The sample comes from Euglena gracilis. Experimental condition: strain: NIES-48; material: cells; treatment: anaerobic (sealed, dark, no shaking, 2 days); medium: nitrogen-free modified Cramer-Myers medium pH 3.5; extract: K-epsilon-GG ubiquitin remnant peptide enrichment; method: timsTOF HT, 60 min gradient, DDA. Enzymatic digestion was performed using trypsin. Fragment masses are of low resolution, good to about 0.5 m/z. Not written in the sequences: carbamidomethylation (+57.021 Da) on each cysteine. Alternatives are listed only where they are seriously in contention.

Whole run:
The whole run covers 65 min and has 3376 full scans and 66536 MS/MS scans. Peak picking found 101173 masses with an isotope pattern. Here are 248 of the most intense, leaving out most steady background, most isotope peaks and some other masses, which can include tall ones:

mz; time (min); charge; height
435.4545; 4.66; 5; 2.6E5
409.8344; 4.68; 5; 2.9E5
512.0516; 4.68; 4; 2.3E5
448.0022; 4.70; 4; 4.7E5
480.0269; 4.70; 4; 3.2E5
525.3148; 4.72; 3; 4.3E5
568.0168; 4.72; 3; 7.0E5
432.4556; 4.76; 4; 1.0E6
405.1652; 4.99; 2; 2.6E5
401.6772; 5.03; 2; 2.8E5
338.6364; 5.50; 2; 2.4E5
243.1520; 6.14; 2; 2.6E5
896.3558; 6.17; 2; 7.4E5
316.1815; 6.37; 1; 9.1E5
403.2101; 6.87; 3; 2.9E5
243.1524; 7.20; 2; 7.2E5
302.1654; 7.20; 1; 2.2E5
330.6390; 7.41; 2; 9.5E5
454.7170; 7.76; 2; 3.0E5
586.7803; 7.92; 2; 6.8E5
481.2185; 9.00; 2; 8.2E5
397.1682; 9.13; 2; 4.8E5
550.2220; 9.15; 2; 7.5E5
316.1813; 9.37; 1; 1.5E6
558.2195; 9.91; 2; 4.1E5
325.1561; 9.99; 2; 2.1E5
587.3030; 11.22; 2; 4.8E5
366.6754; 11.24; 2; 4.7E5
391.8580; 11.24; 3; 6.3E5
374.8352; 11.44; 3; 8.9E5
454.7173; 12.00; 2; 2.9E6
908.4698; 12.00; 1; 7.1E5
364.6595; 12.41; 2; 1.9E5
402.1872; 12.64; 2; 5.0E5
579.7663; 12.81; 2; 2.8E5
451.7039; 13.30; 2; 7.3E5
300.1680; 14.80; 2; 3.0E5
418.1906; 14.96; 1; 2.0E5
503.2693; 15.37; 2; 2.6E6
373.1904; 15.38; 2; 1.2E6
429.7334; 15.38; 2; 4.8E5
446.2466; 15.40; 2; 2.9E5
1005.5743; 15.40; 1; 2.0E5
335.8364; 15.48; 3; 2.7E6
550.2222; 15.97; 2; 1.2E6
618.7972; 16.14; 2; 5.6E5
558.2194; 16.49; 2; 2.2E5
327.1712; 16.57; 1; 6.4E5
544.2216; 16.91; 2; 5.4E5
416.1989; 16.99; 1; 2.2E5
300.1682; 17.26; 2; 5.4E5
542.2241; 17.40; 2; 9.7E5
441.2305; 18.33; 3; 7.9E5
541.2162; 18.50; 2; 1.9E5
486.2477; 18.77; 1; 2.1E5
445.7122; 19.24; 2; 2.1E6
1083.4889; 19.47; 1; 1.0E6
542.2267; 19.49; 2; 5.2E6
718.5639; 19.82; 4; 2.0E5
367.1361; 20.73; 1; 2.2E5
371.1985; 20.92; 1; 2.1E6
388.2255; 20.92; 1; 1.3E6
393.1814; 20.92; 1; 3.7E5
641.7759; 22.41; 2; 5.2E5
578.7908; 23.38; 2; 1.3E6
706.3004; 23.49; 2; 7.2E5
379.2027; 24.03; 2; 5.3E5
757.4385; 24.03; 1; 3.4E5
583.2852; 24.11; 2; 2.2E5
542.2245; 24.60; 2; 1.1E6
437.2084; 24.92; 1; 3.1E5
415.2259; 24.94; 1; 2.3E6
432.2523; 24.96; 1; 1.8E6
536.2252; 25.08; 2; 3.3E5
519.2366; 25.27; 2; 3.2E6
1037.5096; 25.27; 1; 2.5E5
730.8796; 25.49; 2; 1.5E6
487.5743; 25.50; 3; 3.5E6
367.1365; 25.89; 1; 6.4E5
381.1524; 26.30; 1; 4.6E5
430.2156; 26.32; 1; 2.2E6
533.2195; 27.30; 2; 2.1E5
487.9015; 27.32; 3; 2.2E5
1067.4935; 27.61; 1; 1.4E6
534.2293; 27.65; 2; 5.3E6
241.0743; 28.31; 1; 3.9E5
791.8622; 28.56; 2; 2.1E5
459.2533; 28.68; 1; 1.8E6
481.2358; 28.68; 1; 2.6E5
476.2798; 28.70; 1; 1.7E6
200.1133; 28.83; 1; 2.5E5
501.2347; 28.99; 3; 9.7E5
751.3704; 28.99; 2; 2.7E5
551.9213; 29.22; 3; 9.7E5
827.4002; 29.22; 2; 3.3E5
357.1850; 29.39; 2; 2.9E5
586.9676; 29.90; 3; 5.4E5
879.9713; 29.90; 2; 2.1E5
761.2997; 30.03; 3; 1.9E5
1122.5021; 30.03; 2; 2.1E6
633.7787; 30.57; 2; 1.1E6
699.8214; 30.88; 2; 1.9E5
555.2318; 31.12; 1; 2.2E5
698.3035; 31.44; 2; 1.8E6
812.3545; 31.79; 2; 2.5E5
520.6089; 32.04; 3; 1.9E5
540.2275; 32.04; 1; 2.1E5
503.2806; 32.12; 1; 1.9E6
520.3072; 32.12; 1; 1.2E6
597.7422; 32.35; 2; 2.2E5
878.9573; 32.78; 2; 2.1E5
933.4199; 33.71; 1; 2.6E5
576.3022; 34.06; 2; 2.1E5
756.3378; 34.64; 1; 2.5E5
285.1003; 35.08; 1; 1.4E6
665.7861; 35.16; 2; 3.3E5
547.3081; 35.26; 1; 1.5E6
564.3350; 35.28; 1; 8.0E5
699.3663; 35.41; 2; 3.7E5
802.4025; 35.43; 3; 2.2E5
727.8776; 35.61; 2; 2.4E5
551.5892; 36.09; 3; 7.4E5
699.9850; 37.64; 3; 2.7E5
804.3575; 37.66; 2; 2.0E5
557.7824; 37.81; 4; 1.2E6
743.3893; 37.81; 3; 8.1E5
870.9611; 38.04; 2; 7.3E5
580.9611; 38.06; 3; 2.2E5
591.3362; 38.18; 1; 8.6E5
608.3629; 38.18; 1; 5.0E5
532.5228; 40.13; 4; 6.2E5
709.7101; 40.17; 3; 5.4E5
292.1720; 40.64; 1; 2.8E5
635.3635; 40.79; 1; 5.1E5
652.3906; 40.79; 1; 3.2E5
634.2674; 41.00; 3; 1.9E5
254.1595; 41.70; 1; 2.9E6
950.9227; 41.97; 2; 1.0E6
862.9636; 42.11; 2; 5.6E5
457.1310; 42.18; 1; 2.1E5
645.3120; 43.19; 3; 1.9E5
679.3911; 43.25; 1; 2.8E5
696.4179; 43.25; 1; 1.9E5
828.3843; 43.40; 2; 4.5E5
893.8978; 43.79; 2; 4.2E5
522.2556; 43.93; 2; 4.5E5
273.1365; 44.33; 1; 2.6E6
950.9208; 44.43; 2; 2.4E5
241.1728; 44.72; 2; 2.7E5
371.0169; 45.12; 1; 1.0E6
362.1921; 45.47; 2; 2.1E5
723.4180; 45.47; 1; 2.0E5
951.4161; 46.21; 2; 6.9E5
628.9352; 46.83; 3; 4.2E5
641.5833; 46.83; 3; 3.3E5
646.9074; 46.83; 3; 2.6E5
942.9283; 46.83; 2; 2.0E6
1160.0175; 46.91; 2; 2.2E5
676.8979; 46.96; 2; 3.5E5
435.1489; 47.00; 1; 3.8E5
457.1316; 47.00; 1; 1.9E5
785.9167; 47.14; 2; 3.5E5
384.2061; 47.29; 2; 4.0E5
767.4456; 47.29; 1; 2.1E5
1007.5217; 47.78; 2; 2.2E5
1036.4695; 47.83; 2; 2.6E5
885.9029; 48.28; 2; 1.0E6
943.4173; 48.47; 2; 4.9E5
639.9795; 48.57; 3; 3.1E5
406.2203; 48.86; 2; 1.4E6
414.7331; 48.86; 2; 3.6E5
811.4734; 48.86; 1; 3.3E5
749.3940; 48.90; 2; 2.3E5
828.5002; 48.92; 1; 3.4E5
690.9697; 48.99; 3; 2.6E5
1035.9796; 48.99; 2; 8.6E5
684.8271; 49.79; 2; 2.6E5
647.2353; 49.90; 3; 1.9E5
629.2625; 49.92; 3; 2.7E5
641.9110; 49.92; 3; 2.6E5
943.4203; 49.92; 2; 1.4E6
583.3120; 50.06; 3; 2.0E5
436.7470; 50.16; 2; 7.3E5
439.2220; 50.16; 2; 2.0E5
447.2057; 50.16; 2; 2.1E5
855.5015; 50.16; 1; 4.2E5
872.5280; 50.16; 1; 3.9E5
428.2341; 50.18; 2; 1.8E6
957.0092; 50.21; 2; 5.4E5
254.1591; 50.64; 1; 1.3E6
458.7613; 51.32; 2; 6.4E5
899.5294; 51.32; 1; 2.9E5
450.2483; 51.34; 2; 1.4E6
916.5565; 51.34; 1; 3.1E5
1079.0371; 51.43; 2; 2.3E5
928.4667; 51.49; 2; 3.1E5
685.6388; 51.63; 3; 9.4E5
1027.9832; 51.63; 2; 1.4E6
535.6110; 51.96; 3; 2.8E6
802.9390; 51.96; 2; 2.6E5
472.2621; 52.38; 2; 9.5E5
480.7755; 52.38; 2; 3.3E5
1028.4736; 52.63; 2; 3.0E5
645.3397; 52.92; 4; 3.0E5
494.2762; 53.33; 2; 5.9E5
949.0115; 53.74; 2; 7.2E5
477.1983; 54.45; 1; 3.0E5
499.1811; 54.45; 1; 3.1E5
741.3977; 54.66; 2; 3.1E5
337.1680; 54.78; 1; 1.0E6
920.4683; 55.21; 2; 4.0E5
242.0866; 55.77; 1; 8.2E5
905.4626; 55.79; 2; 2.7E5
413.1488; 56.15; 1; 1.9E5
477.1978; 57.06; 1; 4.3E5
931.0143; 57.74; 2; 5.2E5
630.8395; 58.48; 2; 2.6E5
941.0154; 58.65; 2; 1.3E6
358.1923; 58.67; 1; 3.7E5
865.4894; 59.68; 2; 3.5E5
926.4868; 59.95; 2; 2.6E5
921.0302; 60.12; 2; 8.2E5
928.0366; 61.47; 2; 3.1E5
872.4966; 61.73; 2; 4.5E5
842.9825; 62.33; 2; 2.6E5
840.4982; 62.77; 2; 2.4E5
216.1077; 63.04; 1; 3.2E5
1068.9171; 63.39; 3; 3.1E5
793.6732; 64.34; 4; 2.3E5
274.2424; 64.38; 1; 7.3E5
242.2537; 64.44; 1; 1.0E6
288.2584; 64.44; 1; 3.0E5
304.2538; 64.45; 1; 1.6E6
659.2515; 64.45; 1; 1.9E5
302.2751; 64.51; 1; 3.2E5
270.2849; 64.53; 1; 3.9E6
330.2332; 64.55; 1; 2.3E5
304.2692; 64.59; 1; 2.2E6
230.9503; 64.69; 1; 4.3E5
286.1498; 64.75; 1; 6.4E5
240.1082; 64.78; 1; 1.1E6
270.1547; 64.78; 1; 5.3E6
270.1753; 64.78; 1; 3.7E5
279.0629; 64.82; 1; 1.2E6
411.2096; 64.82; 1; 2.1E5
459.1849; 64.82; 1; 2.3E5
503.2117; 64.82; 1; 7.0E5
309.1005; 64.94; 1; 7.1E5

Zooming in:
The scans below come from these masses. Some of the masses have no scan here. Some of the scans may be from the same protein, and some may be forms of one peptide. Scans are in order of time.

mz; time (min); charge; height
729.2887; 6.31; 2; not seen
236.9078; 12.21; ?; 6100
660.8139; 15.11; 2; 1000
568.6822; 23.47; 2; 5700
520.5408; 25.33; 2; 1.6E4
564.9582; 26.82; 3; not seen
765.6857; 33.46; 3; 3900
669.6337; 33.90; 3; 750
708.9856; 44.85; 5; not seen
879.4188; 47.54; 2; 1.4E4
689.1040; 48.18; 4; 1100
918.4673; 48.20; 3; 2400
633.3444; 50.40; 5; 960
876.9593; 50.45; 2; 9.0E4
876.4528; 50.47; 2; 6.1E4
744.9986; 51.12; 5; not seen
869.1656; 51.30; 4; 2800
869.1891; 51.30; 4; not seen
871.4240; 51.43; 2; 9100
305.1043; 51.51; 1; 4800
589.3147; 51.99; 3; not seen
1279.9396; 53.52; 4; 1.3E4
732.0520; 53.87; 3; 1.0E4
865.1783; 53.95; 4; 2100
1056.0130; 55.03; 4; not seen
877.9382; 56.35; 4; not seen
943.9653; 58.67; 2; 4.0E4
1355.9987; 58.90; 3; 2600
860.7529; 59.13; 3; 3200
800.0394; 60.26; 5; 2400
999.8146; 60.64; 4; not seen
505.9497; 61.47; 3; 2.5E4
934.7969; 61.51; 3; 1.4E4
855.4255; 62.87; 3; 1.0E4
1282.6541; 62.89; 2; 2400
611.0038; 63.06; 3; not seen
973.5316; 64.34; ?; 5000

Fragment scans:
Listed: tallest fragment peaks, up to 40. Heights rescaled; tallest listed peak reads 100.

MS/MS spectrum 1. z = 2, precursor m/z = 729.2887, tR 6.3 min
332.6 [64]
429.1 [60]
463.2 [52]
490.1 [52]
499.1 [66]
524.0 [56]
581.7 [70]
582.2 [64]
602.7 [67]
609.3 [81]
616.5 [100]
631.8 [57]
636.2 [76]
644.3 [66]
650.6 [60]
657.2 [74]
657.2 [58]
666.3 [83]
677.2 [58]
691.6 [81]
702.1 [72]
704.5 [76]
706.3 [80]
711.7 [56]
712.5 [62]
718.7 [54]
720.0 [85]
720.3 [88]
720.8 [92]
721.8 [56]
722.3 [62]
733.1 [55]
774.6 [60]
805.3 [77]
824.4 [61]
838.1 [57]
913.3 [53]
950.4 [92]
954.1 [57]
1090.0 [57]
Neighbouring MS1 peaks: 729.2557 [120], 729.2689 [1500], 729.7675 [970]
Match: no confident match

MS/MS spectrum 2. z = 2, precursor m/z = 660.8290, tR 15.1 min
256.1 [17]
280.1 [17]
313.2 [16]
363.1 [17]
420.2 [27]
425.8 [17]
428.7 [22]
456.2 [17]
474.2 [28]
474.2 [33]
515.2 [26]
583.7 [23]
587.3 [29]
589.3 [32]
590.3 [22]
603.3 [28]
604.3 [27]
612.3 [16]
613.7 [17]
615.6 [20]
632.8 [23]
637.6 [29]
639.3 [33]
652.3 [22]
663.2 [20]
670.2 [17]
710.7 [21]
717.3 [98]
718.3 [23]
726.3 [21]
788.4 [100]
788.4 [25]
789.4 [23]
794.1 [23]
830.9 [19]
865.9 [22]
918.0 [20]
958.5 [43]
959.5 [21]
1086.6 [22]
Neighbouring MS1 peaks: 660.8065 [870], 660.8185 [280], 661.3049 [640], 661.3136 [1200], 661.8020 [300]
Match: FSQGLAQDPTTR [confident, 99%]
Peak assignments: 363.1 (b3) | 420.2 (b4) | 474.2 (y4) | 515.2 (b5-H2O) | 587.3 (b6-NH3 or y11 2+) | 589.3 (y5) | 717.3 (y6) | 718.3 (y6 iso1) | 788.4 (y7) | 958.5 (y9) | 959.5 (y9 iso1) | 1086.6 (y10)

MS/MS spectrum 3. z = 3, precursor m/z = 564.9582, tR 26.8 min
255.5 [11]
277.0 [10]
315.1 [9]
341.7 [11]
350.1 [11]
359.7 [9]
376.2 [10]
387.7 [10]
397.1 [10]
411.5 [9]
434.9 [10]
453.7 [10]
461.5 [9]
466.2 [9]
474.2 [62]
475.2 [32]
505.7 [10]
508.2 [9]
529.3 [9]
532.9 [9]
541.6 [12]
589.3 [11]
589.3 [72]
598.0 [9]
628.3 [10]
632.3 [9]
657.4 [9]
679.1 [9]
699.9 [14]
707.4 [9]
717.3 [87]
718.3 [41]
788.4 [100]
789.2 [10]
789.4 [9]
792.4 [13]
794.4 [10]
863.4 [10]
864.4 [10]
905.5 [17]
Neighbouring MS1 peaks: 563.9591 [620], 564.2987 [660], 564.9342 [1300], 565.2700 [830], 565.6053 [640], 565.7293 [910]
Relative to scan 2, the neutral mass is about 372.21 Da heavier. Shared peaks include that scan's y4, y5, y6 and y7. Shifted by that mass: that scan's b4 to 792.4 (b7 here).
Match: FPKFSQGLAQDPTTR [fairly confident, 90%]
Peak assignments: 387.7 (b7-H2O 2+) | 453.7 (b8 2+) | 474.2 (y4) | 589.3 (y5) | 707.4 (a6) | 717.3 (y6) | 718.3 (y6 iso1) | 788.4 (y7) | 789.2 (y7 iso1) | 792.4 (b7) | 905.5 (b8)

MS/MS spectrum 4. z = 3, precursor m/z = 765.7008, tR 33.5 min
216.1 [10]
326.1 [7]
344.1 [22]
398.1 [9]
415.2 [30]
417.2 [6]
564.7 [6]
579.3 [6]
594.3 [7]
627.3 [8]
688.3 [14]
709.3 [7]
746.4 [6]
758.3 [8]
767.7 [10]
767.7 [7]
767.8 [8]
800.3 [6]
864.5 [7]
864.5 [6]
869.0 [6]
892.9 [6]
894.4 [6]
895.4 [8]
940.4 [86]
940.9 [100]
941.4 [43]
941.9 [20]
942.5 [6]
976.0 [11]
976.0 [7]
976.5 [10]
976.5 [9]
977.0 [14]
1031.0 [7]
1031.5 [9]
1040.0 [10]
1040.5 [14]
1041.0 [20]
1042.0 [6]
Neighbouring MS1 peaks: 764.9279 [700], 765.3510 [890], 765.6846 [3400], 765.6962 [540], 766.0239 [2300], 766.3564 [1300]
Match: SQQAPGSAVSLMYSQAGVHYGR picked at isotope +1 [doubtful, 30%] or SQQAPGSAVSLMYSQ(deam)AGVHYGR [doubtful, 25%]
Peak assignments under the best match: 216.1 (b2) | 326.1 (b3-H2O) | 344.1 (b3) | 398.1 (b4-NH3) | 415.2 (b4) | 579.3 (b12 2+) | 688.3 (y6) | 709.3 (b8-H2O) | 895.4 (b10-H2O) | 940.9 (y18 2+) | 976.0 (y19 2+) | 1031.0 (y20-H2O 2+) | 1040.5 (y20 2+)

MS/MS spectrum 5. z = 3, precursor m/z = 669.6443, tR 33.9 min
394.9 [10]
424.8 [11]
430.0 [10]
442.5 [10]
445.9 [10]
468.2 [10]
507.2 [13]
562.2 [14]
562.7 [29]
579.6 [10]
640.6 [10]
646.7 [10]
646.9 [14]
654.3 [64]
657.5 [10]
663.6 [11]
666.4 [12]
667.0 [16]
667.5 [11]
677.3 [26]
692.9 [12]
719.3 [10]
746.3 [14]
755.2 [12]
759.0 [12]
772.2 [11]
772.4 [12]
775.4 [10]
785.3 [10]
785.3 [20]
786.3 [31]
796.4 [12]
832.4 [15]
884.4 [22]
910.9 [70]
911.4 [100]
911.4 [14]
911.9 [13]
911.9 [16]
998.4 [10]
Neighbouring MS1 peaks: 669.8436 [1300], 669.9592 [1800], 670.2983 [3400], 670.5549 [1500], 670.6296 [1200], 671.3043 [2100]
Match: SVGTTAHHFANVMFNSMR [confident, 99%]
Peak assignments: 507.2 (y4) | 562.7 (b11 2+) | 654.3 (y5 or b7) | 663.6 (p-H2O 3+) | 677.3 (y11 2+ or b13 2+) | 746.3 (y12 2+) | 785.3 (y6) | 832.4 (y14 2+) | 884.4 (y7) | 911.4 (y16 2+) | 998.4 (y8)

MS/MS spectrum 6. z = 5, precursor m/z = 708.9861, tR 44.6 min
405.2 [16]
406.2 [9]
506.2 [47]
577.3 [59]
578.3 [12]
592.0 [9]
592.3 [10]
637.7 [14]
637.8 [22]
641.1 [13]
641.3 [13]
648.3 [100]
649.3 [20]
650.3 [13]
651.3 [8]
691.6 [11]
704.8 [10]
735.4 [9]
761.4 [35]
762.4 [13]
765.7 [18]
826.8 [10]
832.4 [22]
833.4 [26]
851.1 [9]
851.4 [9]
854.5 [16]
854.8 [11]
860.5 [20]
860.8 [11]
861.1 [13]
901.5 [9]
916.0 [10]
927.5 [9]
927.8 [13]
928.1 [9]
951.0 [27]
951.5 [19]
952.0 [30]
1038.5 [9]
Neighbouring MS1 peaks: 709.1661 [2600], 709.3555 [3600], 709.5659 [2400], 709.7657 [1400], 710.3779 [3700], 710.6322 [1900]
Match: TKPHINIGTIGHVDHGKTTLTAAITMALAATGNSK [fairly confident, 90%]
Peak assignments: 405.2 (y4) | 506.2 (y5) | 577.3 (y6) | 578.3 (y6 iso1) | 641.3 (y20 3+) | 648.3 (y7) | 649.3 (y7 iso1) | 761.4 (y8) | 762.4 (y8 iso1) | 832.4 (y9) | 833.4 (a8)

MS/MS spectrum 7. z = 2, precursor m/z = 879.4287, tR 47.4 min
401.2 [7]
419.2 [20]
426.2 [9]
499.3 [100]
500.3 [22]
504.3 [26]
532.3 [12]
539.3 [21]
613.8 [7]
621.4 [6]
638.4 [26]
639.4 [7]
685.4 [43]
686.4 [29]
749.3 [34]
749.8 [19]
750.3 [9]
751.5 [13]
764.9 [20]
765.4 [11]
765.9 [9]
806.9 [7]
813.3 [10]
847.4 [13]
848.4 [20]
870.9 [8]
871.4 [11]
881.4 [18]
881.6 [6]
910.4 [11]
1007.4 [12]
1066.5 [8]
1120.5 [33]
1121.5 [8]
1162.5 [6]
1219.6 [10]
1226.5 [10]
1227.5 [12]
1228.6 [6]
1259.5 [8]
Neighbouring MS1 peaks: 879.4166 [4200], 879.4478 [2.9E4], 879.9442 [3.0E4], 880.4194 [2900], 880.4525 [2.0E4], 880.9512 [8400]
Match: FITGICM(ox)AYWPINR [confident, 99%]
Peak assignments: 401.2 (b4-H2O) | 419.2 (b4) | 499.3 (y4) | 500.3 (y4 iso1) | 504.3 (a5) | 532.3 (b5) | 613.8 (y9 2+) | 685.4 (y5) | 749.3 (y12 2+) | 848.4 (y6) | 910.4 (b8) | 1066.5 (y8) | 1226.5 (y9) | 1259.5 (b10)

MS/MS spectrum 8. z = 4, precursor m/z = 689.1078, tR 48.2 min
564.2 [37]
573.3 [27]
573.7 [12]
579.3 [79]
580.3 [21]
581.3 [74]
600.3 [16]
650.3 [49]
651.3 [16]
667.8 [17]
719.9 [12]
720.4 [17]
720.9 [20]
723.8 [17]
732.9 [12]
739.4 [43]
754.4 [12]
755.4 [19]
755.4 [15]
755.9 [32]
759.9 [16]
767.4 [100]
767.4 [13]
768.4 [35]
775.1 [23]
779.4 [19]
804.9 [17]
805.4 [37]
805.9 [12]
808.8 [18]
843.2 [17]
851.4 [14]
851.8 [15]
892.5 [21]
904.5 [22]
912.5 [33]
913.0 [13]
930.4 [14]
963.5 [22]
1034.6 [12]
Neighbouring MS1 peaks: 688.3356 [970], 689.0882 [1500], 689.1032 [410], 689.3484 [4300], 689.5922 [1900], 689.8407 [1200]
Match: GRPAAAGWYNTVAFEKAALEAGLYAR [fairly confident, 90%]
Peak assignments: 573.3 (b11 2+) | 579.3 (y5) | 580.3 (y5 iso1) | 581.3 (b7) | 650.3 (y6) | 651.3 (y6 iso1) | 719.9 (y13 2+) | 755.9 (y14 2+) | 767.4 (b8) | 779.4 (y7) | 805.4 (y15 2+) | 851.4 (b16-H2O 2+) | 892.5 (y8) | 913.0 (y17 2+) | 930.4 (b9) | 963.5 (y9) | 1034.6 (y10)

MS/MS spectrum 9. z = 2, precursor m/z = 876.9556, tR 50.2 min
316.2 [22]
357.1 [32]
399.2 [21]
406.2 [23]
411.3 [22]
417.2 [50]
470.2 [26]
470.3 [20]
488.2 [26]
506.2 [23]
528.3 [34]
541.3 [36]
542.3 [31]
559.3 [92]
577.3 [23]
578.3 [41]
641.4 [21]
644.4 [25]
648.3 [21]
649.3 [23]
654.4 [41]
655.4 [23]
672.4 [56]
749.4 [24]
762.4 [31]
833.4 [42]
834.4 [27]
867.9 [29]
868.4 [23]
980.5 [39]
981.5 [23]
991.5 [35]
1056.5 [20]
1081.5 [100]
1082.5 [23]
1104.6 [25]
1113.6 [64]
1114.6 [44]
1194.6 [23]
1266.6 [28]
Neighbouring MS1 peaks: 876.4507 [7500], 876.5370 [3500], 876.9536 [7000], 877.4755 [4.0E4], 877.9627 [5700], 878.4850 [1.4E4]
Match: TTLTAAITM(ox)ALAATGN(deam)SK [fairly confident, 85%]
Peak assignments: 316.2 (b3) | 399.2 (b4-H2O) | 406.2 (y4) | 417.2 (b4) | 470.2 (b5-H2O) | 488.2 (b5) | 541.3 (b6-H2O or y11 2+) | 559.3 (b6) | 578.3 (y6) | 644.4 (a7) | 649.3 (y7) | 654.4 (b7-H2O) | 655.4 (b7-H2O iso1) | 672.4 (b7) | 762.4 (y8) | 833.4 (y9) | 834.4 (y9 iso1) | 867.9 (p-H2O 2+) | 980.5 (y10) | 981.5 (y10 iso1) | 991.5 (b10) | 1081.5 (y11) | 1082.5 (y11 iso1) | 1104.6 (b11) | 1194.6 (y12)

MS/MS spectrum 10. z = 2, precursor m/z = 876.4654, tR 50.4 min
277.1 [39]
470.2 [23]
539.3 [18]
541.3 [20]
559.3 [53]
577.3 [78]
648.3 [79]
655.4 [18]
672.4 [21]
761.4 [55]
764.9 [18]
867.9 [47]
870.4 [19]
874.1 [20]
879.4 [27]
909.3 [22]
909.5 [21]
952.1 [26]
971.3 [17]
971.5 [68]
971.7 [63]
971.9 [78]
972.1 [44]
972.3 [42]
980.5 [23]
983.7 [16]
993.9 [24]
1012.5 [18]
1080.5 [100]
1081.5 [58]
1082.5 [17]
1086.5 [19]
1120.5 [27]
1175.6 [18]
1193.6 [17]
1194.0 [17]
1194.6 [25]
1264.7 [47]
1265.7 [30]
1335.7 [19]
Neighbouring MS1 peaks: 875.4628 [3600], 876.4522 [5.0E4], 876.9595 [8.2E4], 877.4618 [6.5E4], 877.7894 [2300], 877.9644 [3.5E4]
Against scan 6, this peptide measures about 1788.98 Da lighter. Shared peaks include scan 6's y6, y7 and y8.
Match: TTLTAAITM(ox)ALAATGNSK [fairly confident, 90%]
Peak assignments: 470.2 (b5-H2O) | 541.3 (b6-H2O) | 559.3 (b6) | 577.3 (y6) | 648.3 (y7) | 655.4 (b7-NH3) | 672.4 (b7) | 761.4 (y8) | 1080.5 (y11) | 1081.5 (y11 iso1) | 1086.5 (b11-H2O) | 1175.6 (b12) | 1193.6 (y12) | 1264.7 (y13) | 1265.7 (y13 iso1) | 1335.7 (y14)

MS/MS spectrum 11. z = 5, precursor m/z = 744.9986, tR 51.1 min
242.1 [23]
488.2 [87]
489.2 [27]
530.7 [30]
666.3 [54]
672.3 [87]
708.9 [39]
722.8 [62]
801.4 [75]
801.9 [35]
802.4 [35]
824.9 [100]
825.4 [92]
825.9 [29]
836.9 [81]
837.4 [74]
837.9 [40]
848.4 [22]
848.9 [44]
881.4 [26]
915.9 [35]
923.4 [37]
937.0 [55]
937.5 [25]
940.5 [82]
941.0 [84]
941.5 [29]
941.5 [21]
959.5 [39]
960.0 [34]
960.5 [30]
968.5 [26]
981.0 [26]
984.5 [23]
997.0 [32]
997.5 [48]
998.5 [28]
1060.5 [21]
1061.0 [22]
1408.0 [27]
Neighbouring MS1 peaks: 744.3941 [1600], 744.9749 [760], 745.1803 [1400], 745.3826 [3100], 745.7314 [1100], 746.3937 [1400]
Match: DAESRLNHHLSALFGLSSLAWSGHLIHVAIPESR [fairly confident, 90%]
Peak assignments: 488.2 (y4) | 489.2 (y4 iso1) | 530.7 (b9 2+) | 666.3 (b12 2+) | 672.3 (y6 or b6) | 722.8 (b13 2+) | 801.4 (y14 2+) | 824.9 (b15 2+) | 836.9 (y15 2+) | 881.4 (b16 2+) | 915.9 (b17-H2O 2+) | 923.4 (b8) | 937.0 (y17 2+) | 959.5 (b18-H2O 2+) | 968.5 (b18 2+) | 981.0 (y18 2+) | 984.5 (b27 3+) | 1061.0 (b20 2+)

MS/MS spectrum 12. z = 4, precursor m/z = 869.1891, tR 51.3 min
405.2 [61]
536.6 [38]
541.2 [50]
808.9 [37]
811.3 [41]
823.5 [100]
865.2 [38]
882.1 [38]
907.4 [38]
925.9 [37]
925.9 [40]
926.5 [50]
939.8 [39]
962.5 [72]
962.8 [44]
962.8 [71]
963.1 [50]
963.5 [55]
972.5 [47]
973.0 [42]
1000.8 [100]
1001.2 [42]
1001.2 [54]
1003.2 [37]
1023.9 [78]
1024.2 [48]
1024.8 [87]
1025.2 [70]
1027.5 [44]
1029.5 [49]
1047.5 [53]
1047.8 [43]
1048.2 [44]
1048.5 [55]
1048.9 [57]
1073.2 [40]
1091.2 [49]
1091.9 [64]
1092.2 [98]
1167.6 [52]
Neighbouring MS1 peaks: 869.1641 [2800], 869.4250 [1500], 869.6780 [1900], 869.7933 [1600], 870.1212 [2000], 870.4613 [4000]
Match: TTMAALYTHHQYIAGFIM(ox)TGAFAHGAIFFIR [tentative, 50%] or TTM(ox)AALYTHHQYIAGFIMTGAFAHGAIFFIR [doubtful, 10%]
Peak assignments under the best match: 405.2 (b4) | 823.5 (y7) | 972.5 (y18 2+ or b9-H2O) | 1024.2 (y27 3+) | 1047.8 (y28 3+)

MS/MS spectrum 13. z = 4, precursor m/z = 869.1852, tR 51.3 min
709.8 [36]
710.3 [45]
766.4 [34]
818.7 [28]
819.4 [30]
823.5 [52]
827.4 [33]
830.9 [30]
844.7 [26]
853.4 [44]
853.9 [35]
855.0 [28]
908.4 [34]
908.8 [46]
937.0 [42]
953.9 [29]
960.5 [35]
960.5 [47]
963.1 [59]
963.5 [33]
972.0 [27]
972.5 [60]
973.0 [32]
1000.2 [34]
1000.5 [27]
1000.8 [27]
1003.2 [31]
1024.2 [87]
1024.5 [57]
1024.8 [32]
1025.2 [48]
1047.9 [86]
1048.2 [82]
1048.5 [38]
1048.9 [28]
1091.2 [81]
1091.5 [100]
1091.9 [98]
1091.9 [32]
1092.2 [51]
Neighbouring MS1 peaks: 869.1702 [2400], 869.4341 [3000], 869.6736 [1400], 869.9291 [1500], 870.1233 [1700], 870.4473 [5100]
Match: TTMAALYTHHQYIAGFIM(ox)TGAFAHGAIFFIR [fairly confident, 90%]
Peak assignments: 766.4 (y6) | 823.5 (y7) | 830.9 (b15 2+) | 853.4 (b8) | 908.4 (y16 2+ or y24 3+) | 937.0 (y17 2+) | 960.5 (y8) | 972.0 (y18 2+) | 1000.5 (y26 3+)

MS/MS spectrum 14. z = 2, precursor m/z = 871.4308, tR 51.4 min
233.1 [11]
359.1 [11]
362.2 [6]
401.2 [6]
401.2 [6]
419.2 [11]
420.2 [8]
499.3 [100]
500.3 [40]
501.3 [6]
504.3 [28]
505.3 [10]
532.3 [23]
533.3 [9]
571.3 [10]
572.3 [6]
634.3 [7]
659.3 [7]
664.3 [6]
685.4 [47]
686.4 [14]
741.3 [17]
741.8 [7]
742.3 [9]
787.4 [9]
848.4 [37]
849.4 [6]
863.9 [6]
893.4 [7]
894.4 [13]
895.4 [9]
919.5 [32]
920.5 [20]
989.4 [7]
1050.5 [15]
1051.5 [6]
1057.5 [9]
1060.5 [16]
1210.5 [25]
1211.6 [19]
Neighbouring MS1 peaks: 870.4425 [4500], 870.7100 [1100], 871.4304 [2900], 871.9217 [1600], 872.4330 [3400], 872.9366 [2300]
Against scan 7, the neutral mass is about 16.00 Da lighter. The peaks in common include scan 7's b4, b5, y4, y5 and y6. Moved by the same mass, divided by the ion's charge: that scan's b8 to 894.4, y8 to 1050.5, y9 to 1210.5, y12 2+ to 741.3.
Match: FITGICMAYWPINR [confident, 99%]
Peak assignments: 233.1 (a2) | 362.2 (b3) | 401.2 (b4-H2O) | 419.2 (b4) | 499.3 (y4) | 500.3 (y4 iso1) | 504.3 (a5) | 532.3 (b5) | 533.3 (b5 iso1) | 664.3 (a6) | 685.4 (y5) | 686.4 (y5 iso1) | 741.3 (y12 2+) | 848.4 (y6) | 849.4 (y6 iso1) | 894.4 (b8) | 895.4 (b8 iso1) | 919.5 (y7) | 920.5 (y7 iso1) | 1050.5 (y8) | 1051.5 (y8 iso1) | 1057.5 (b9) | 1210.5 (y9) | 1211.6 (y9 iso1)

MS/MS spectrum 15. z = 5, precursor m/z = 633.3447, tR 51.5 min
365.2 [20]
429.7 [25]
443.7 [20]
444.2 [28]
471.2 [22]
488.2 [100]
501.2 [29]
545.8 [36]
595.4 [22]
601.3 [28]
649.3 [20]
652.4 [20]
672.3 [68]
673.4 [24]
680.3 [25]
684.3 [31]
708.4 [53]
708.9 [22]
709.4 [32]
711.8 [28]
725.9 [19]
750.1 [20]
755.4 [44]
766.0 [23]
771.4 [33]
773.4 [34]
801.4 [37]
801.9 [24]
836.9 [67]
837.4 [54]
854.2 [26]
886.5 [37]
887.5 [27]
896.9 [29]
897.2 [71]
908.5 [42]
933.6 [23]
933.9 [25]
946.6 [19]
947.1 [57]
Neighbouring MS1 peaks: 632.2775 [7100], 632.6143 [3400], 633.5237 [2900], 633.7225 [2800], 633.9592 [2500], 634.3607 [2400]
Relative to scan 11, the neutral mass is about 558.27 Da lighter. Shared peaks include that scan's y4, y14 2+ and y15 2+. Moved by the same mass, divided by the ion's charge: scan 11's b8 to 365.2 (b3 here), b15 2+ to 545.8 (b10 2+ here).
Match: LNHHLSALFGLSSLAWSGHLIHVAIPESR [confident, 99%]
Peak assignments: 365.2 (b3) | 444.2 (b8 2+) | 471.2 (y4-NH3) | 488.2 (y4) | 545.8 (b10 2+) | 601.3 (y5) | 672.3 (y6) | 673.4 (y6 iso1) | 684.3 (b6-H2O) | 708.4 (y13 2+) | 755.4 (b7-H2O) | 771.4 (y7) | 773.4 (b7) | 801.4 (y14 2+) | 836.9 (y15 2+) | 886.5 (b8) | 887.5 (b8 iso1) | 908.5 (y8) | 933.6 (y26 3+) | 946.6 (b18 2+)

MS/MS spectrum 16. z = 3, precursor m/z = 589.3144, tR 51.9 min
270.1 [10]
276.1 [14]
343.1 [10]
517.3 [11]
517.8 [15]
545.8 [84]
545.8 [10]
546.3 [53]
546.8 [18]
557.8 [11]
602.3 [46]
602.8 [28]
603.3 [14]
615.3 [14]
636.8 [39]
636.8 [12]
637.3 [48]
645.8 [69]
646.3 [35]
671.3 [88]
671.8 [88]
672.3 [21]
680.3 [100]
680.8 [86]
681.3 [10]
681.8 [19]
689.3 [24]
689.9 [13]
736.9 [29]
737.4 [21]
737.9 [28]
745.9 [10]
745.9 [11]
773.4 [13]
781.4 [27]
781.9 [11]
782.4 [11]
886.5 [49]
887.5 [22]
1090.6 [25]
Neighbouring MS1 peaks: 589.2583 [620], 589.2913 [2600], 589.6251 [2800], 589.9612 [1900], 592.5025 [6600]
Compared with scan 15, this peptide measures about 1396.77 Da lighter. The peaks in common include that scan's b7, b8 and b10 2+.
Match: LNHHLSALFGLSSLAW [confident, 99%]
Peak assignments: 276.1 (y2) | 517.8 (b9 2+) | 545.8 (b10 2+) | 602.3 (b11 2+) | 615.3 (b5) | 636.8 (b12-H2O 2+) | 645.8 (b12 2+) | 680.3 (b13-H2O 2+) | 689.3 (b13 2+) | 736.9 (b14-H2O 2+) | 745.9 (b14 2+) | 773.4 (b7) | 781.4 (b15 2+) | 886.5 (b8) | 887.5 (b8 iso1) | 1090.6 (b10)

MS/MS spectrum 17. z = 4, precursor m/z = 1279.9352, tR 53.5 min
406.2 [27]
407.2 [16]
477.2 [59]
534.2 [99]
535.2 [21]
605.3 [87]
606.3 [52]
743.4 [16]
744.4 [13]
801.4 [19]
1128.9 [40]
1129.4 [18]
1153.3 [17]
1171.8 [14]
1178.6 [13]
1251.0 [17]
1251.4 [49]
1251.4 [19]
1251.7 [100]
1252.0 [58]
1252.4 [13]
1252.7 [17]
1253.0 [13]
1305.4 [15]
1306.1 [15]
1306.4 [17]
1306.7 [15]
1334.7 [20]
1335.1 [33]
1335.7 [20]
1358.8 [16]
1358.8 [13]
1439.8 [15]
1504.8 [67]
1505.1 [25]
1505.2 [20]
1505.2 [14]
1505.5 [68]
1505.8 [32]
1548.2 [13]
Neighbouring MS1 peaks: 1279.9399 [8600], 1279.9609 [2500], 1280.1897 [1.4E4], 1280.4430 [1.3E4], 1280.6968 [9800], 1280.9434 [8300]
Match: not identified

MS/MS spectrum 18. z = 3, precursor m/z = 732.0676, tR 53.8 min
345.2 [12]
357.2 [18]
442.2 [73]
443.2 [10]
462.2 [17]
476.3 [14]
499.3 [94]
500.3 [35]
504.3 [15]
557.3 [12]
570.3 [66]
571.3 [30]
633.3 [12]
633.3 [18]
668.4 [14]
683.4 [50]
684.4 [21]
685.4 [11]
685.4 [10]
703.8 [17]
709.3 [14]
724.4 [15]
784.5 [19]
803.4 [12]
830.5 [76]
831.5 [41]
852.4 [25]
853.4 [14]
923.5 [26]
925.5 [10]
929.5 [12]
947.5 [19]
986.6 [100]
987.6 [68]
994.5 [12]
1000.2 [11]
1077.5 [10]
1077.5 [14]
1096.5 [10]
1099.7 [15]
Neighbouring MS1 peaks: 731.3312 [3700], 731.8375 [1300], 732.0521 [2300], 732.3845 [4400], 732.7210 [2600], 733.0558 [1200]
Match: ITAAFGYQAATLGVFLAGPPTK [confident, 99%]
Peak assignments: 345.2 (y3) | 357.2 (b4) | 442.2 (y4) | 443.2 (y4 iso1) | 476.3 (a5) | 499.3 (y5) | 500.3 (y5 iso1) | 504.3 (b5) | 570.3 (y6) | 571.3 (y6 iso1) | 633.3 (b13 2+) | 683.4 (y7) | 684.4 (y7 iso1) | 724.4 (b7) | 830.5 (y8) | 831.5 (y8 iso1) | 852.4 (b8) | 853.4 (b8 iso1) | 923.5 (b9) | 925.5 (b19 2+) | 929.5 (y9) | 986.6 (y10) | 987.6 (y10 iso1) | 994.5 (b10) | 1077.5 (b11-H2O) | 1099.7 (y11)

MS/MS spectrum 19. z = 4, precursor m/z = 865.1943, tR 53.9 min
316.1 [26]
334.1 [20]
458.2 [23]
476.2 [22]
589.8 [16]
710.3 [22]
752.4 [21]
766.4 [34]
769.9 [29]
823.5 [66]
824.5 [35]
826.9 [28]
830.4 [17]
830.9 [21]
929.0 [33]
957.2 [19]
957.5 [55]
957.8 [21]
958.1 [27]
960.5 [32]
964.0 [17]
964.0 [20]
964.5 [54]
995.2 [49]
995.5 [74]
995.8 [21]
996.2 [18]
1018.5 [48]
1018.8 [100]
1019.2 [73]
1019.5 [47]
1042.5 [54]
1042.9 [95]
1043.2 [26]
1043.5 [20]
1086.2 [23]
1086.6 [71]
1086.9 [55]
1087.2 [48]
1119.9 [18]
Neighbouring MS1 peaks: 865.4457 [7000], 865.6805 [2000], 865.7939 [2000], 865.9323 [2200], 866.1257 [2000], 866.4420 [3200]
Compared with scan 13, this peptide measures about 15.96 Da lighter. Shared peaks include scan 13's b15 2+, y6, y7 and y8. Moved by the same mass, divided by the ion's charge: that scan's y17 2+ to 929.0, y18 2+ to 964.5, y26 3+ to 995.2.
Match: TTMAALYTHHQYIAGFIMTGAFAHGAIFFIR [confident, 99%]
Peak assignments: 316.1 (b3-H2O) | 334.1 (b3) | 458.2 (b5-H2O) | 476.2 (b5) | 589.8 (y10 2+) | 710.3 (b12 2+) | 752.4 (b7) | 766.4 (y6) | 769.9 (y14 2+) | 823.5 (y7) | 824.5 (y7 iso1) | 826.9 (y15 2+) | 830.9 (b15 2+) | 929.0 (y17 2+) | 957.5 (y25 3+) | 960.5 (y8) | 964.5 (y18 2+) | 995.2 (y26 3+) | 1018.8 (y27 3+) | 1042.5 (y28 3+) | 1086.2 (y29 3+) | 1119.9 (y30 3+)

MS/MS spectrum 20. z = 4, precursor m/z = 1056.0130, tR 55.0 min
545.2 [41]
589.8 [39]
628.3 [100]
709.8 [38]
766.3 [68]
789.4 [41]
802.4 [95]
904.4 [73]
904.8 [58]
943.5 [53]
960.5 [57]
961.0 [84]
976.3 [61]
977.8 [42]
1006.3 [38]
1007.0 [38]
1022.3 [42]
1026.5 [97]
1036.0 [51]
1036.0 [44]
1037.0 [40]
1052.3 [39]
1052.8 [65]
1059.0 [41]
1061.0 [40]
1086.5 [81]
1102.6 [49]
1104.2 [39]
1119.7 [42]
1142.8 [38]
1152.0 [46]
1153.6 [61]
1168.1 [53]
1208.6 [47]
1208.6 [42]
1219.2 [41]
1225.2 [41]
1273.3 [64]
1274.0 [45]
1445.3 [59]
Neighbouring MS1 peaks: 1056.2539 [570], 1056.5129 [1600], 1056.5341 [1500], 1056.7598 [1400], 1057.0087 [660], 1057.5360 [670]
Match: TTMAALYTHHQYIAGFIMTGAFAHGAIFFIRDFDEEK [fairly confident, 90%]
Peak assignments: 628.3 (b11 2+) | 709.8 (b12 2+) | 766.3 (b13 2+) | 960.5 (b17 2+) | 1086.5 (y19 2+) | 1152.0 (y20 2+) | 1208.6 (y21 2+)

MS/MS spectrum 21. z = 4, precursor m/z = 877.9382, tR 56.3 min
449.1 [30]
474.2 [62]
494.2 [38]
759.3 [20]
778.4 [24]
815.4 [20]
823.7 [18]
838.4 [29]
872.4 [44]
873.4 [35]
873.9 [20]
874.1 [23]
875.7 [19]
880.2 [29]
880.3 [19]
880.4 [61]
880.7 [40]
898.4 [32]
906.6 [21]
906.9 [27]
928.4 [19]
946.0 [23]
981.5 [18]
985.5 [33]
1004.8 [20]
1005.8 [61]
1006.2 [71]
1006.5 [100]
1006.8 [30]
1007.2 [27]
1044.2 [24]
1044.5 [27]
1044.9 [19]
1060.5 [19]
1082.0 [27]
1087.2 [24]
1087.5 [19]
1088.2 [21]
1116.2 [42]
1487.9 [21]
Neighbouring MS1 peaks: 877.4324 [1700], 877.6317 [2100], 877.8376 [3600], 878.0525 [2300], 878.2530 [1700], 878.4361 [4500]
Match: YSENPDSLTHVFGTASGAGTAVLTFLGGFHPETK [confident, 99%]
Peak assignments: 474.2 (y4) | 494.2 (b4) | 815.4 (y7) | 838.4 (y16 2+) | 872.4 (y8) | 946.0 (y19 2+) | 985.5 (y9) | 1006.2 (y30 3+) | 1044.2 (y31 3+) | 1044.9 (b31 3+) | 1060.5 (y22 2+) | 1082.0 (b22 2+) | 1087.2 (y32 3+) | 1116.2 (y33 3+)

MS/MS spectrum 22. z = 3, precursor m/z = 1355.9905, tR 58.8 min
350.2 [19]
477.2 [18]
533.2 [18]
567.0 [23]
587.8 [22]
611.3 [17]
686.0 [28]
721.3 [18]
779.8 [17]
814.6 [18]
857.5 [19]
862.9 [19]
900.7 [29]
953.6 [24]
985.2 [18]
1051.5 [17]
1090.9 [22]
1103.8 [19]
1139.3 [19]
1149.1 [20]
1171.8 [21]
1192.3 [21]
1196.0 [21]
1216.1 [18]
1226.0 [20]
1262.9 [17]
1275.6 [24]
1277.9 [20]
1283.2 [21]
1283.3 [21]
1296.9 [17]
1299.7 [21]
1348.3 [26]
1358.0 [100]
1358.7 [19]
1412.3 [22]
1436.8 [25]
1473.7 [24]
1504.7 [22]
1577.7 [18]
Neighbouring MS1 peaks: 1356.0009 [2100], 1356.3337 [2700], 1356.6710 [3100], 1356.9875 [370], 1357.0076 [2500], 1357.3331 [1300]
Match: GNWSLYSENPDSLTHVFGTASGAGTAVLTFLGGFHPETK [tentative, 60%]
Peak assignments: 567.0 (y10 2+) | 611.3 (y5) | 721.3 (b6) | 1051.5 (b9) | 1216.1 (b24-H2O 2+) | 1275.6 (b25 2+) | 1358.7 (y27 2+)

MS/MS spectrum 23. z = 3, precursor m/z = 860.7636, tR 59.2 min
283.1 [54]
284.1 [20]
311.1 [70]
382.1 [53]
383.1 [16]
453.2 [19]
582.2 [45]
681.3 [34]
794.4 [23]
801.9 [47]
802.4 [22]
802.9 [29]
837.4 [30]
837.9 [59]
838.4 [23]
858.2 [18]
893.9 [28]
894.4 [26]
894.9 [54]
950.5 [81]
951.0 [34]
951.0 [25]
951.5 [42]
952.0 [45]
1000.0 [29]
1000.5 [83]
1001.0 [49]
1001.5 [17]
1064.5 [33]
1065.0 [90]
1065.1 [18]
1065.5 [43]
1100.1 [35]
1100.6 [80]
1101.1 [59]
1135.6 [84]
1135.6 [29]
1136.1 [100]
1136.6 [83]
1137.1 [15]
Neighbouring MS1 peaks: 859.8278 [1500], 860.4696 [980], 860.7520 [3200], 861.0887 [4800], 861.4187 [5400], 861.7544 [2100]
Match: FYAAEVILAFEYIHSM(ox)DILYR [confident, 99%]
Peak assignments: 283.1 (a2) | 311.1 (b2) | 382.1 (b3) | 383.1 (b3 iso1) | 453.2 (b4) | 582.2 (b5) | 681.3 (b6) | 794.4 (b7) | 801.9 (y12 2+) | 837.9 (y13 2+) | 893.9 (y14 2+) | 950.5 (y15 2+) | 1000.5 (y16 2+) | 1065.0 (y17 2+) | 1065.5 (b18 2+) | 1100.1 (y18 2+) | 1136.1 (y19 2+)

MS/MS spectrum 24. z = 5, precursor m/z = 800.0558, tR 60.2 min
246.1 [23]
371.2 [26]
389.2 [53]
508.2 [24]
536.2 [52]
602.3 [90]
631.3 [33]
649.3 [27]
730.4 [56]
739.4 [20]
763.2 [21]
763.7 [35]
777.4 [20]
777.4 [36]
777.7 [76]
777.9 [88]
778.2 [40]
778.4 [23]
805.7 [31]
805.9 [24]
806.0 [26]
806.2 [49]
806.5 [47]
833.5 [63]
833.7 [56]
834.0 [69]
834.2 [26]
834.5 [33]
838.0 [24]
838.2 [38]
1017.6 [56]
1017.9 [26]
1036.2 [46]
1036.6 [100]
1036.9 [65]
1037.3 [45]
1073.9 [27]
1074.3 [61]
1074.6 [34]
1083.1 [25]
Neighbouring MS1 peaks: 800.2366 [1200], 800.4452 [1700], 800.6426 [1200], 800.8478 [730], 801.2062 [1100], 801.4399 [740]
Match: STSLFLQIGPGDFLVHHAIALGLHTTTLILVKGALDAR [fairly confident, 90%]
Peak assignments: 246.1 (y2) | 371.2 (b4-H2O) | 389.2 (b4) | 508.2 (a5) | 536.2 (b5) | 602.3 (y6) | 631.3 (b6-H2O) | 649.3 (b6) | 730.4 (y7) | 777.4 (b7) | 1017.6 (b19 2+ or y29 3+) | 1036.6 (y30 3+) | 1074.3 (y21 2+)

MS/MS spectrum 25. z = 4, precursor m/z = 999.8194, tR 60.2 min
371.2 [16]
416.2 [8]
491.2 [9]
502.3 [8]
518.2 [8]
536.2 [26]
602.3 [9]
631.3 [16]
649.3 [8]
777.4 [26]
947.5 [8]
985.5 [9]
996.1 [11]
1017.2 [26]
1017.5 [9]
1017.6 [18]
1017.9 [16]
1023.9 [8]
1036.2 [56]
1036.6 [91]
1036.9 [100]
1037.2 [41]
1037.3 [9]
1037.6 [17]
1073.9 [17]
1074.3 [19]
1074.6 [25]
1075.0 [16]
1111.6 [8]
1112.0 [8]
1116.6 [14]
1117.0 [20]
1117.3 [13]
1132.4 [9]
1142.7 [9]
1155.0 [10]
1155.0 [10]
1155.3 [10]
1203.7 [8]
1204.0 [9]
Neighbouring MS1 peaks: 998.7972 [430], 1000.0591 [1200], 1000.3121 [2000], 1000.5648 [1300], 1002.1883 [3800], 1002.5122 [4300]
The same neutral mass as scan 24, at another charge and at about the same time. Recurring here: that scan's b5, b6, b7, y6 and y30 3+.
Match: STSLFLQIGPGDFLVHHAIALGLHTTTLILVKGALDAR [fairly confident, 90%]
Peak assignments: 371.2 (b4-H2O) | 518.2 (b5-H2O) | 536.2 (b5) | 602.3 (y6) | 631.3 (b6-H2O) | 649.3 (b6) | 777.4 (b7) | 947.5 (b9) | 1017.5 (b19 2+ or y29 3+) | 1036.6 (y30 3+) | 1074.3 (y21 2+ or y31 3+) | 1117.0 (y32 3+) | 1132.4 (b32 3+) | 1142.7 (y22 2+) | 1203.7 (y34 3+)

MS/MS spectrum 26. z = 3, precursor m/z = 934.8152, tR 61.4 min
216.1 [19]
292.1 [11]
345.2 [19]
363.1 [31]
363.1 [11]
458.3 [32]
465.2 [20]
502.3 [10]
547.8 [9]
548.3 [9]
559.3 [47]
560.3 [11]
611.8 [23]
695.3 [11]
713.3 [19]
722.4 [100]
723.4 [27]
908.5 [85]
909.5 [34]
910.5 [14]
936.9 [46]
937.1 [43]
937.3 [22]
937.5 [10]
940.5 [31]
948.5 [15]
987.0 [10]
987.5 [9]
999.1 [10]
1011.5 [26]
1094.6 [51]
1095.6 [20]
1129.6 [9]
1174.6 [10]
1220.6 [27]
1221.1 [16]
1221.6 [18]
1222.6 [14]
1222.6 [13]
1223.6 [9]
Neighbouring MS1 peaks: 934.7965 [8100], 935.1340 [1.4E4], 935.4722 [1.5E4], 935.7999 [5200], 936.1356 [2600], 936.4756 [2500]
Match: SQFPGPVNIAYSGVYQWWYTIGLR [fairly confident, 90%]
Peak assignments: 216.1 (b2) | 345.2 (y3) | 363.1 (b3) | 458.3 (y4) | 547.8 (y8 2+) | 559.3 (y5) | 560.3 (y5 iso1) | 611.8 (y9 2+) | 695.3 (b7-H2O) | 713.3 (b7) | 722.4 (y6) | 723.4 (y6 iso1) | 908.5 (y7) | 909.5 (y7 iso1) | 940.5 (b9) | 948.5 (b17 2+) | 1011.5 (b10) | 1094.6 (y8) | 1095.6 (y8 iso1) | 1174.6 (b11) | 1220.6 (y21 2+ or b21-H2O 2+) | 1222.6 (y9)

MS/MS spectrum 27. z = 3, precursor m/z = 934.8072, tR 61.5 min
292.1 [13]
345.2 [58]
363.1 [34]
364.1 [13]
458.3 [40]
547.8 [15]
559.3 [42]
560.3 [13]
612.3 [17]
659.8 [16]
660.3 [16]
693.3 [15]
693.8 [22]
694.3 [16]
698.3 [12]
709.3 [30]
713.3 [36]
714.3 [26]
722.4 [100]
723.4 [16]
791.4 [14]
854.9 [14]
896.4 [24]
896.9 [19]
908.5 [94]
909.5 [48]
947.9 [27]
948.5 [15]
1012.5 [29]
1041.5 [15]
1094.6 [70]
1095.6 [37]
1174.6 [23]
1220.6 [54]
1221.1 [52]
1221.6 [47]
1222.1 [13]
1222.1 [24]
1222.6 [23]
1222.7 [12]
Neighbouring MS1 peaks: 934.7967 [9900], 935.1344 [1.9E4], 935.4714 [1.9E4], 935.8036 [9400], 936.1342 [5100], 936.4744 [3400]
The same precursor as scan 26 and at about the same time. Shared peaks include that scan's y3, y4, y5, y6, y7, y8, y8 2+ and y9.
Match: SQFPGPVNIAYSGVYQWWYTIGLR [confident, 99%]
Peak assignments: 345.2 (y3) | 363.1 (b3) | 458.3 (y4) | 547.8 (y8 2+) | 559.3 (y5) | 560.3 (y5 iso1) | 612.3 (y9 2+) | 659.8 (b13 2+) | 693.8 (y10 2+) | 709.3 (b14 2+) | 713.3 (b7) | 722.4 (y6) | 723.4 (y6 iso1) | 791.4 (b15 2+) | 854.9 (b16 2+) | 896.4 (y14 2+) | 908.5 (y7) | 909.5 (y7 iso1) | 947.9 (b17 2+) | 1041.5 (b18 2+) | 1094.6 (y8) | 1095.6 (y8 iso1) | 1174.6 (b11) | 1220.6 (y21 2+) | 1222.6 (y9)

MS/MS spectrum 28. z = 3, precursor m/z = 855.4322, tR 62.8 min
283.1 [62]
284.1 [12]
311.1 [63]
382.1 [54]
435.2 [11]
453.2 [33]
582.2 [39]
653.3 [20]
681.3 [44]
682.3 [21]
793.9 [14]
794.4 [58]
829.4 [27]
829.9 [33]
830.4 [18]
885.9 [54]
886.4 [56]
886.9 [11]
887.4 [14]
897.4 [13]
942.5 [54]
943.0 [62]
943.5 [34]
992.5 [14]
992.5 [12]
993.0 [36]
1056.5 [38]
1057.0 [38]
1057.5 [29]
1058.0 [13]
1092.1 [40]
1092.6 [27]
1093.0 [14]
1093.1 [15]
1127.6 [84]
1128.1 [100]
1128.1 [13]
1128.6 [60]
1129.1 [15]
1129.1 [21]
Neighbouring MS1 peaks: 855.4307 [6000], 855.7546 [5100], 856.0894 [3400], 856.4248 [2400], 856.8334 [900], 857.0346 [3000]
Compared with scan 23, the neutral mass is about 15.99 Da lighter. Shared peaks include scan 23's b2, b3, b4, b5, b6 and b7. Moved by the same mass, divided by the ion's charge: scan 23's y12 2+ to 793.9, y13 2+ to 829.9, y14 2+ to 886.4, y15 2+ to 943.0, y18 2+ to 1092.1.
Match: FYAAEVILAFEYIHSMDILYR [confident, 99%]
Peak assignments: 283.1 (a2) | 311.1 (b2) | 382.1 (b3) | 435.2 (b4-H2O) | 453.2 (b4) | 582.2 (b5) | 653.3 (a6) | 681.3 (b6) | 682.3 (b6 iso1) | 793.9 (y12 2+) | 794.4 (b7) | 829.9 (y13 2+) | 886.4 (y14 2+) | 897.4 (y7) | 943.0 (y15 2+) | 1056.5 (y17 2+) | 1092.1 (y18 2+) | 1128.1 (y19 2+)

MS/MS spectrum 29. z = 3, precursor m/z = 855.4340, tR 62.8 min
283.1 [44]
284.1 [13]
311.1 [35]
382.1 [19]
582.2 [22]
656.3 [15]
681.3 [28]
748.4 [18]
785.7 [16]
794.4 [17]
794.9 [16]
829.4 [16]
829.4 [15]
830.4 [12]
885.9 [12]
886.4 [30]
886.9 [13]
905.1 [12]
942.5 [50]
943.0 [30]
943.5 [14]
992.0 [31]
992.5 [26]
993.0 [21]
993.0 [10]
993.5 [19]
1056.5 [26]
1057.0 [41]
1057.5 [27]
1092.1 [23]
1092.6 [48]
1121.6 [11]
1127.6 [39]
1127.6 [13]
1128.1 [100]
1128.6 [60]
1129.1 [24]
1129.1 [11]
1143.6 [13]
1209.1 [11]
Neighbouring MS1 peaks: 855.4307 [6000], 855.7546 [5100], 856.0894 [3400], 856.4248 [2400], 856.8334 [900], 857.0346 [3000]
Same precursor as scan 28 and at about the same time. The peaks in common include scan 28's b2, b3, b5, b6, b7, y13 2+ and y14 2+.
Match: FYAAEVILAFEYIHSMDILYR [confident, 99%]
Peak assignments: 283.1 (a2) | 311.1 (b2) | 382.1 (b3) | 582.2 (b5) | 681.3 (b6) | 794.4 (b7) | 829.4 (y13 2+) | 886.4 (y14 2+) | 942.5 (y15 2+) | 992.0 (y16 2+) | 1057.0 (y17 2+) | 1057.5 (b18 2+) | 1092.6 (y18 2+) | 1127.6 (y19 2+) | 1209.1 (y20 2+)

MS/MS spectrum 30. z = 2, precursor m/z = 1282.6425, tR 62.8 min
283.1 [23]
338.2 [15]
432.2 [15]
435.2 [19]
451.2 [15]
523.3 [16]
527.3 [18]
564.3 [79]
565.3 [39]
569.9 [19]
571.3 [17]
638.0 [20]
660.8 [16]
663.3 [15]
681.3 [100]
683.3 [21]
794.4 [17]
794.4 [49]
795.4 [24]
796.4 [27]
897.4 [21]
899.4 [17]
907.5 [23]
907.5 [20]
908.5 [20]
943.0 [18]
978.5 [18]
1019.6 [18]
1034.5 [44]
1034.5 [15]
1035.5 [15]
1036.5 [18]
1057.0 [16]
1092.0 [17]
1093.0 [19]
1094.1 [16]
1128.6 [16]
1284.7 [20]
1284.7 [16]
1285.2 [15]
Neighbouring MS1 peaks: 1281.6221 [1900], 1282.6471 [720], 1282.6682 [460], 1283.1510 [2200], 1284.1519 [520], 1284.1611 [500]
Same neutral mass as scan 28, at another charge and at about the same time. Shared peaks include that scan's b6, b7, y7 and y18 2+.
Match: FYAAEVILAFEYIHSMDILYR [confident, 99%]
Peak assignments: 283.1 (a2) | 338.2 (y2) | 435.2 (b4-H2O) | 451.2 (y3) | 564.3 (y4) | 565.3 (y4 iso1) | 663.3 (b6-H2O) | 681.3 (b6) | 794.4 (b7) | 795.4 (b7 iso1) | 897.4 (y7) | 907.5 (b8) | 978.5 (b9) | 1034.5 (y8) | 1092.0 (y18 2+)

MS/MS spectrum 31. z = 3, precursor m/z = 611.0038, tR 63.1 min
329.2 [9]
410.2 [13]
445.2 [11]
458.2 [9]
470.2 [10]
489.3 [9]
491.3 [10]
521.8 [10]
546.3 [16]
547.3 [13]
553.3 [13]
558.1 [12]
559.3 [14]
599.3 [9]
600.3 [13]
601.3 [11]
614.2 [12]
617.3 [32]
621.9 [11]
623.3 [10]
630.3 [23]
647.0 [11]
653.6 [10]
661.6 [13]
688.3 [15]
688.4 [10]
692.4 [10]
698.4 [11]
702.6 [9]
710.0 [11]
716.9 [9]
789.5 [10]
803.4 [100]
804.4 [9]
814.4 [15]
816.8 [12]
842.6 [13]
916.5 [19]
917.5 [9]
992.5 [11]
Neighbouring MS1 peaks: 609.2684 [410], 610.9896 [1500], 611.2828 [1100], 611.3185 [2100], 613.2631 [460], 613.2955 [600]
Match: AAMATLAIATLWATLQGK [fairly confident, 90%]
Peak assignments: 445.2 (y4) | 458.2 (b10 2+) | 546.3 (y5) | 559.3 (b6) | 600.3 (y6-NH3) | 617.3 (y6) | 630.3 (b7) | 803.4 (y7) | 804.4 (y7 iso1) | 814.4 (b9 or b16 2+) | 916.5 (y8) | 917.5 (y8 iso1)

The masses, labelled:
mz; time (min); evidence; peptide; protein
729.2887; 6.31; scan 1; unknown; -
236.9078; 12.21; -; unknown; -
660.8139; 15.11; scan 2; FSQGLAQDPTTR; psaB
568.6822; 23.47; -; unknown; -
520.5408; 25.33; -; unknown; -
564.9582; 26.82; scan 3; FPKFSQGLAQDPTTR; psaB
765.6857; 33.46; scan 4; SQQAPGSAVSLMYSQAGVHYGR picked at isotope +1 (only a guess); pacB, if the peptide is right
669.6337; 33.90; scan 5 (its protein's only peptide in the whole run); SVGTTAHHFANVMFNSMR; Beta-1,3-glucan phosphorylase (A0A8D4WWT7) (rests on one peptide)
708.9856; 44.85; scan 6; TKPHINIGTIGHVDHGKTTLTAAITMALAATGNSK; tufA
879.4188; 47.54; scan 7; FITGICM(ox)AYWPINR; pacB (or a close relative)
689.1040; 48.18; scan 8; GRPAAAGWYNTVAFEKAALEAGLYAR; TER
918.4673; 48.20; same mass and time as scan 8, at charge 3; GRPAAAGWYNTVAFEKAALEAGLYAR; TER
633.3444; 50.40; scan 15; LNHHLSALFGLSSLAWSGHLIHVAIPESR; psaB
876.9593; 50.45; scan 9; TTLTAAITM(ox)ALAATGN(deam)SK; tufA
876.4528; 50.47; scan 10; TTLTAAITM(ox)ALAATGNSK; tufA
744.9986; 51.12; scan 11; DAESRLNHHLSALFGLSSLAWSGHLIHVAIPESR; psaB
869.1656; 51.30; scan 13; TTMAALYTHHQYIAGFIM(ox)TGAFAHGAIFFIR; psaB
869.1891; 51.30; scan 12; TTMAALYTHHQYIAGFIM(ox)TGAFAHGAIFFIR (uncertain); psaB, if the peptide is right
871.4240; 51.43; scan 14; FITGICMAYWPINR; pacB (or a close relative)
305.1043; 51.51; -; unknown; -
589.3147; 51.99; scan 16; LNHHLSALFGLSSLAW; psaB
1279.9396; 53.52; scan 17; unknown; -
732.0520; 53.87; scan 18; ITAAFGYQAATLGVFLAGPPTK; TER
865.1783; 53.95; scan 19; TTMAALYTHHQYIAGFIMTGAFAHGAIFFIR; psaB
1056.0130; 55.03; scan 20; TTMAALYTHHQYIAGFIMTGAFAHGAIFFIRDFDEEK; psaB
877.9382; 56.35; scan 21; YSENPDSLTHVFGTASGAGTAVLTFLGGFHPETK; psaB
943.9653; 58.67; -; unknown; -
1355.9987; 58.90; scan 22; GNWSLYSENPDSLTHVFGTASGAGTAVLTFLGGFHPETK (uncertain); psaB, if the peptide is right
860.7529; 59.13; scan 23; FYAAEVILAFEYIHSM(ox)DILYR; EPK2
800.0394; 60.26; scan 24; STSLFLQIGPGDFLVHHAIALGLHTTTLILVKGALDAR; psaB
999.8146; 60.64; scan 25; STSLFLQIGPGDFLVHHAIALGLHTTTLILVKGALDAR; psaB
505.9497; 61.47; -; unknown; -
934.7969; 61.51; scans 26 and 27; SQFPGPVNIAYSGVYQWWYTIGLR; psaB
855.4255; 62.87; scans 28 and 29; FYAAEVILAFEYIHSMDILYR; EPK2
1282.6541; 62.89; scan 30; FYAAEVILAFEYIHSMDILYR; EPK2
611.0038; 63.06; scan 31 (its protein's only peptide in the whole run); AAMATLAIATLWATLQGK; Ferrochelatase (F5BT26) (rests on one peptide)
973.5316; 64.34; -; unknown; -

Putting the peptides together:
- Scans 2, 3, 11, 13, 15, 16, 19, 20, 21, 24, 25, 26 and 27: 10 peptides of Photosystem I P700 chlorophyll a apoprotein A2 (psaB, P19431, Euglena gracilis). These scans cover residues 5-19, 107-130, 170-203, 233-266, 366-402 and 505-542 of its 734 residues. Scans 12 and 22 may belong here too.
- Scans 6, 9 and 10: 2 peptides of Elongation factor Tu, chloroplastic (tufA, P02991, Euglena gracilis). These scans cover residues 9-43 of its 409 residues.
- Scans 8 and 18: 2 peptides of Trans-2-enoyl-CoA reductase (TER, Q5EU90, Euglena gracilis). These scans cover residues 201-248 of its 539 residues.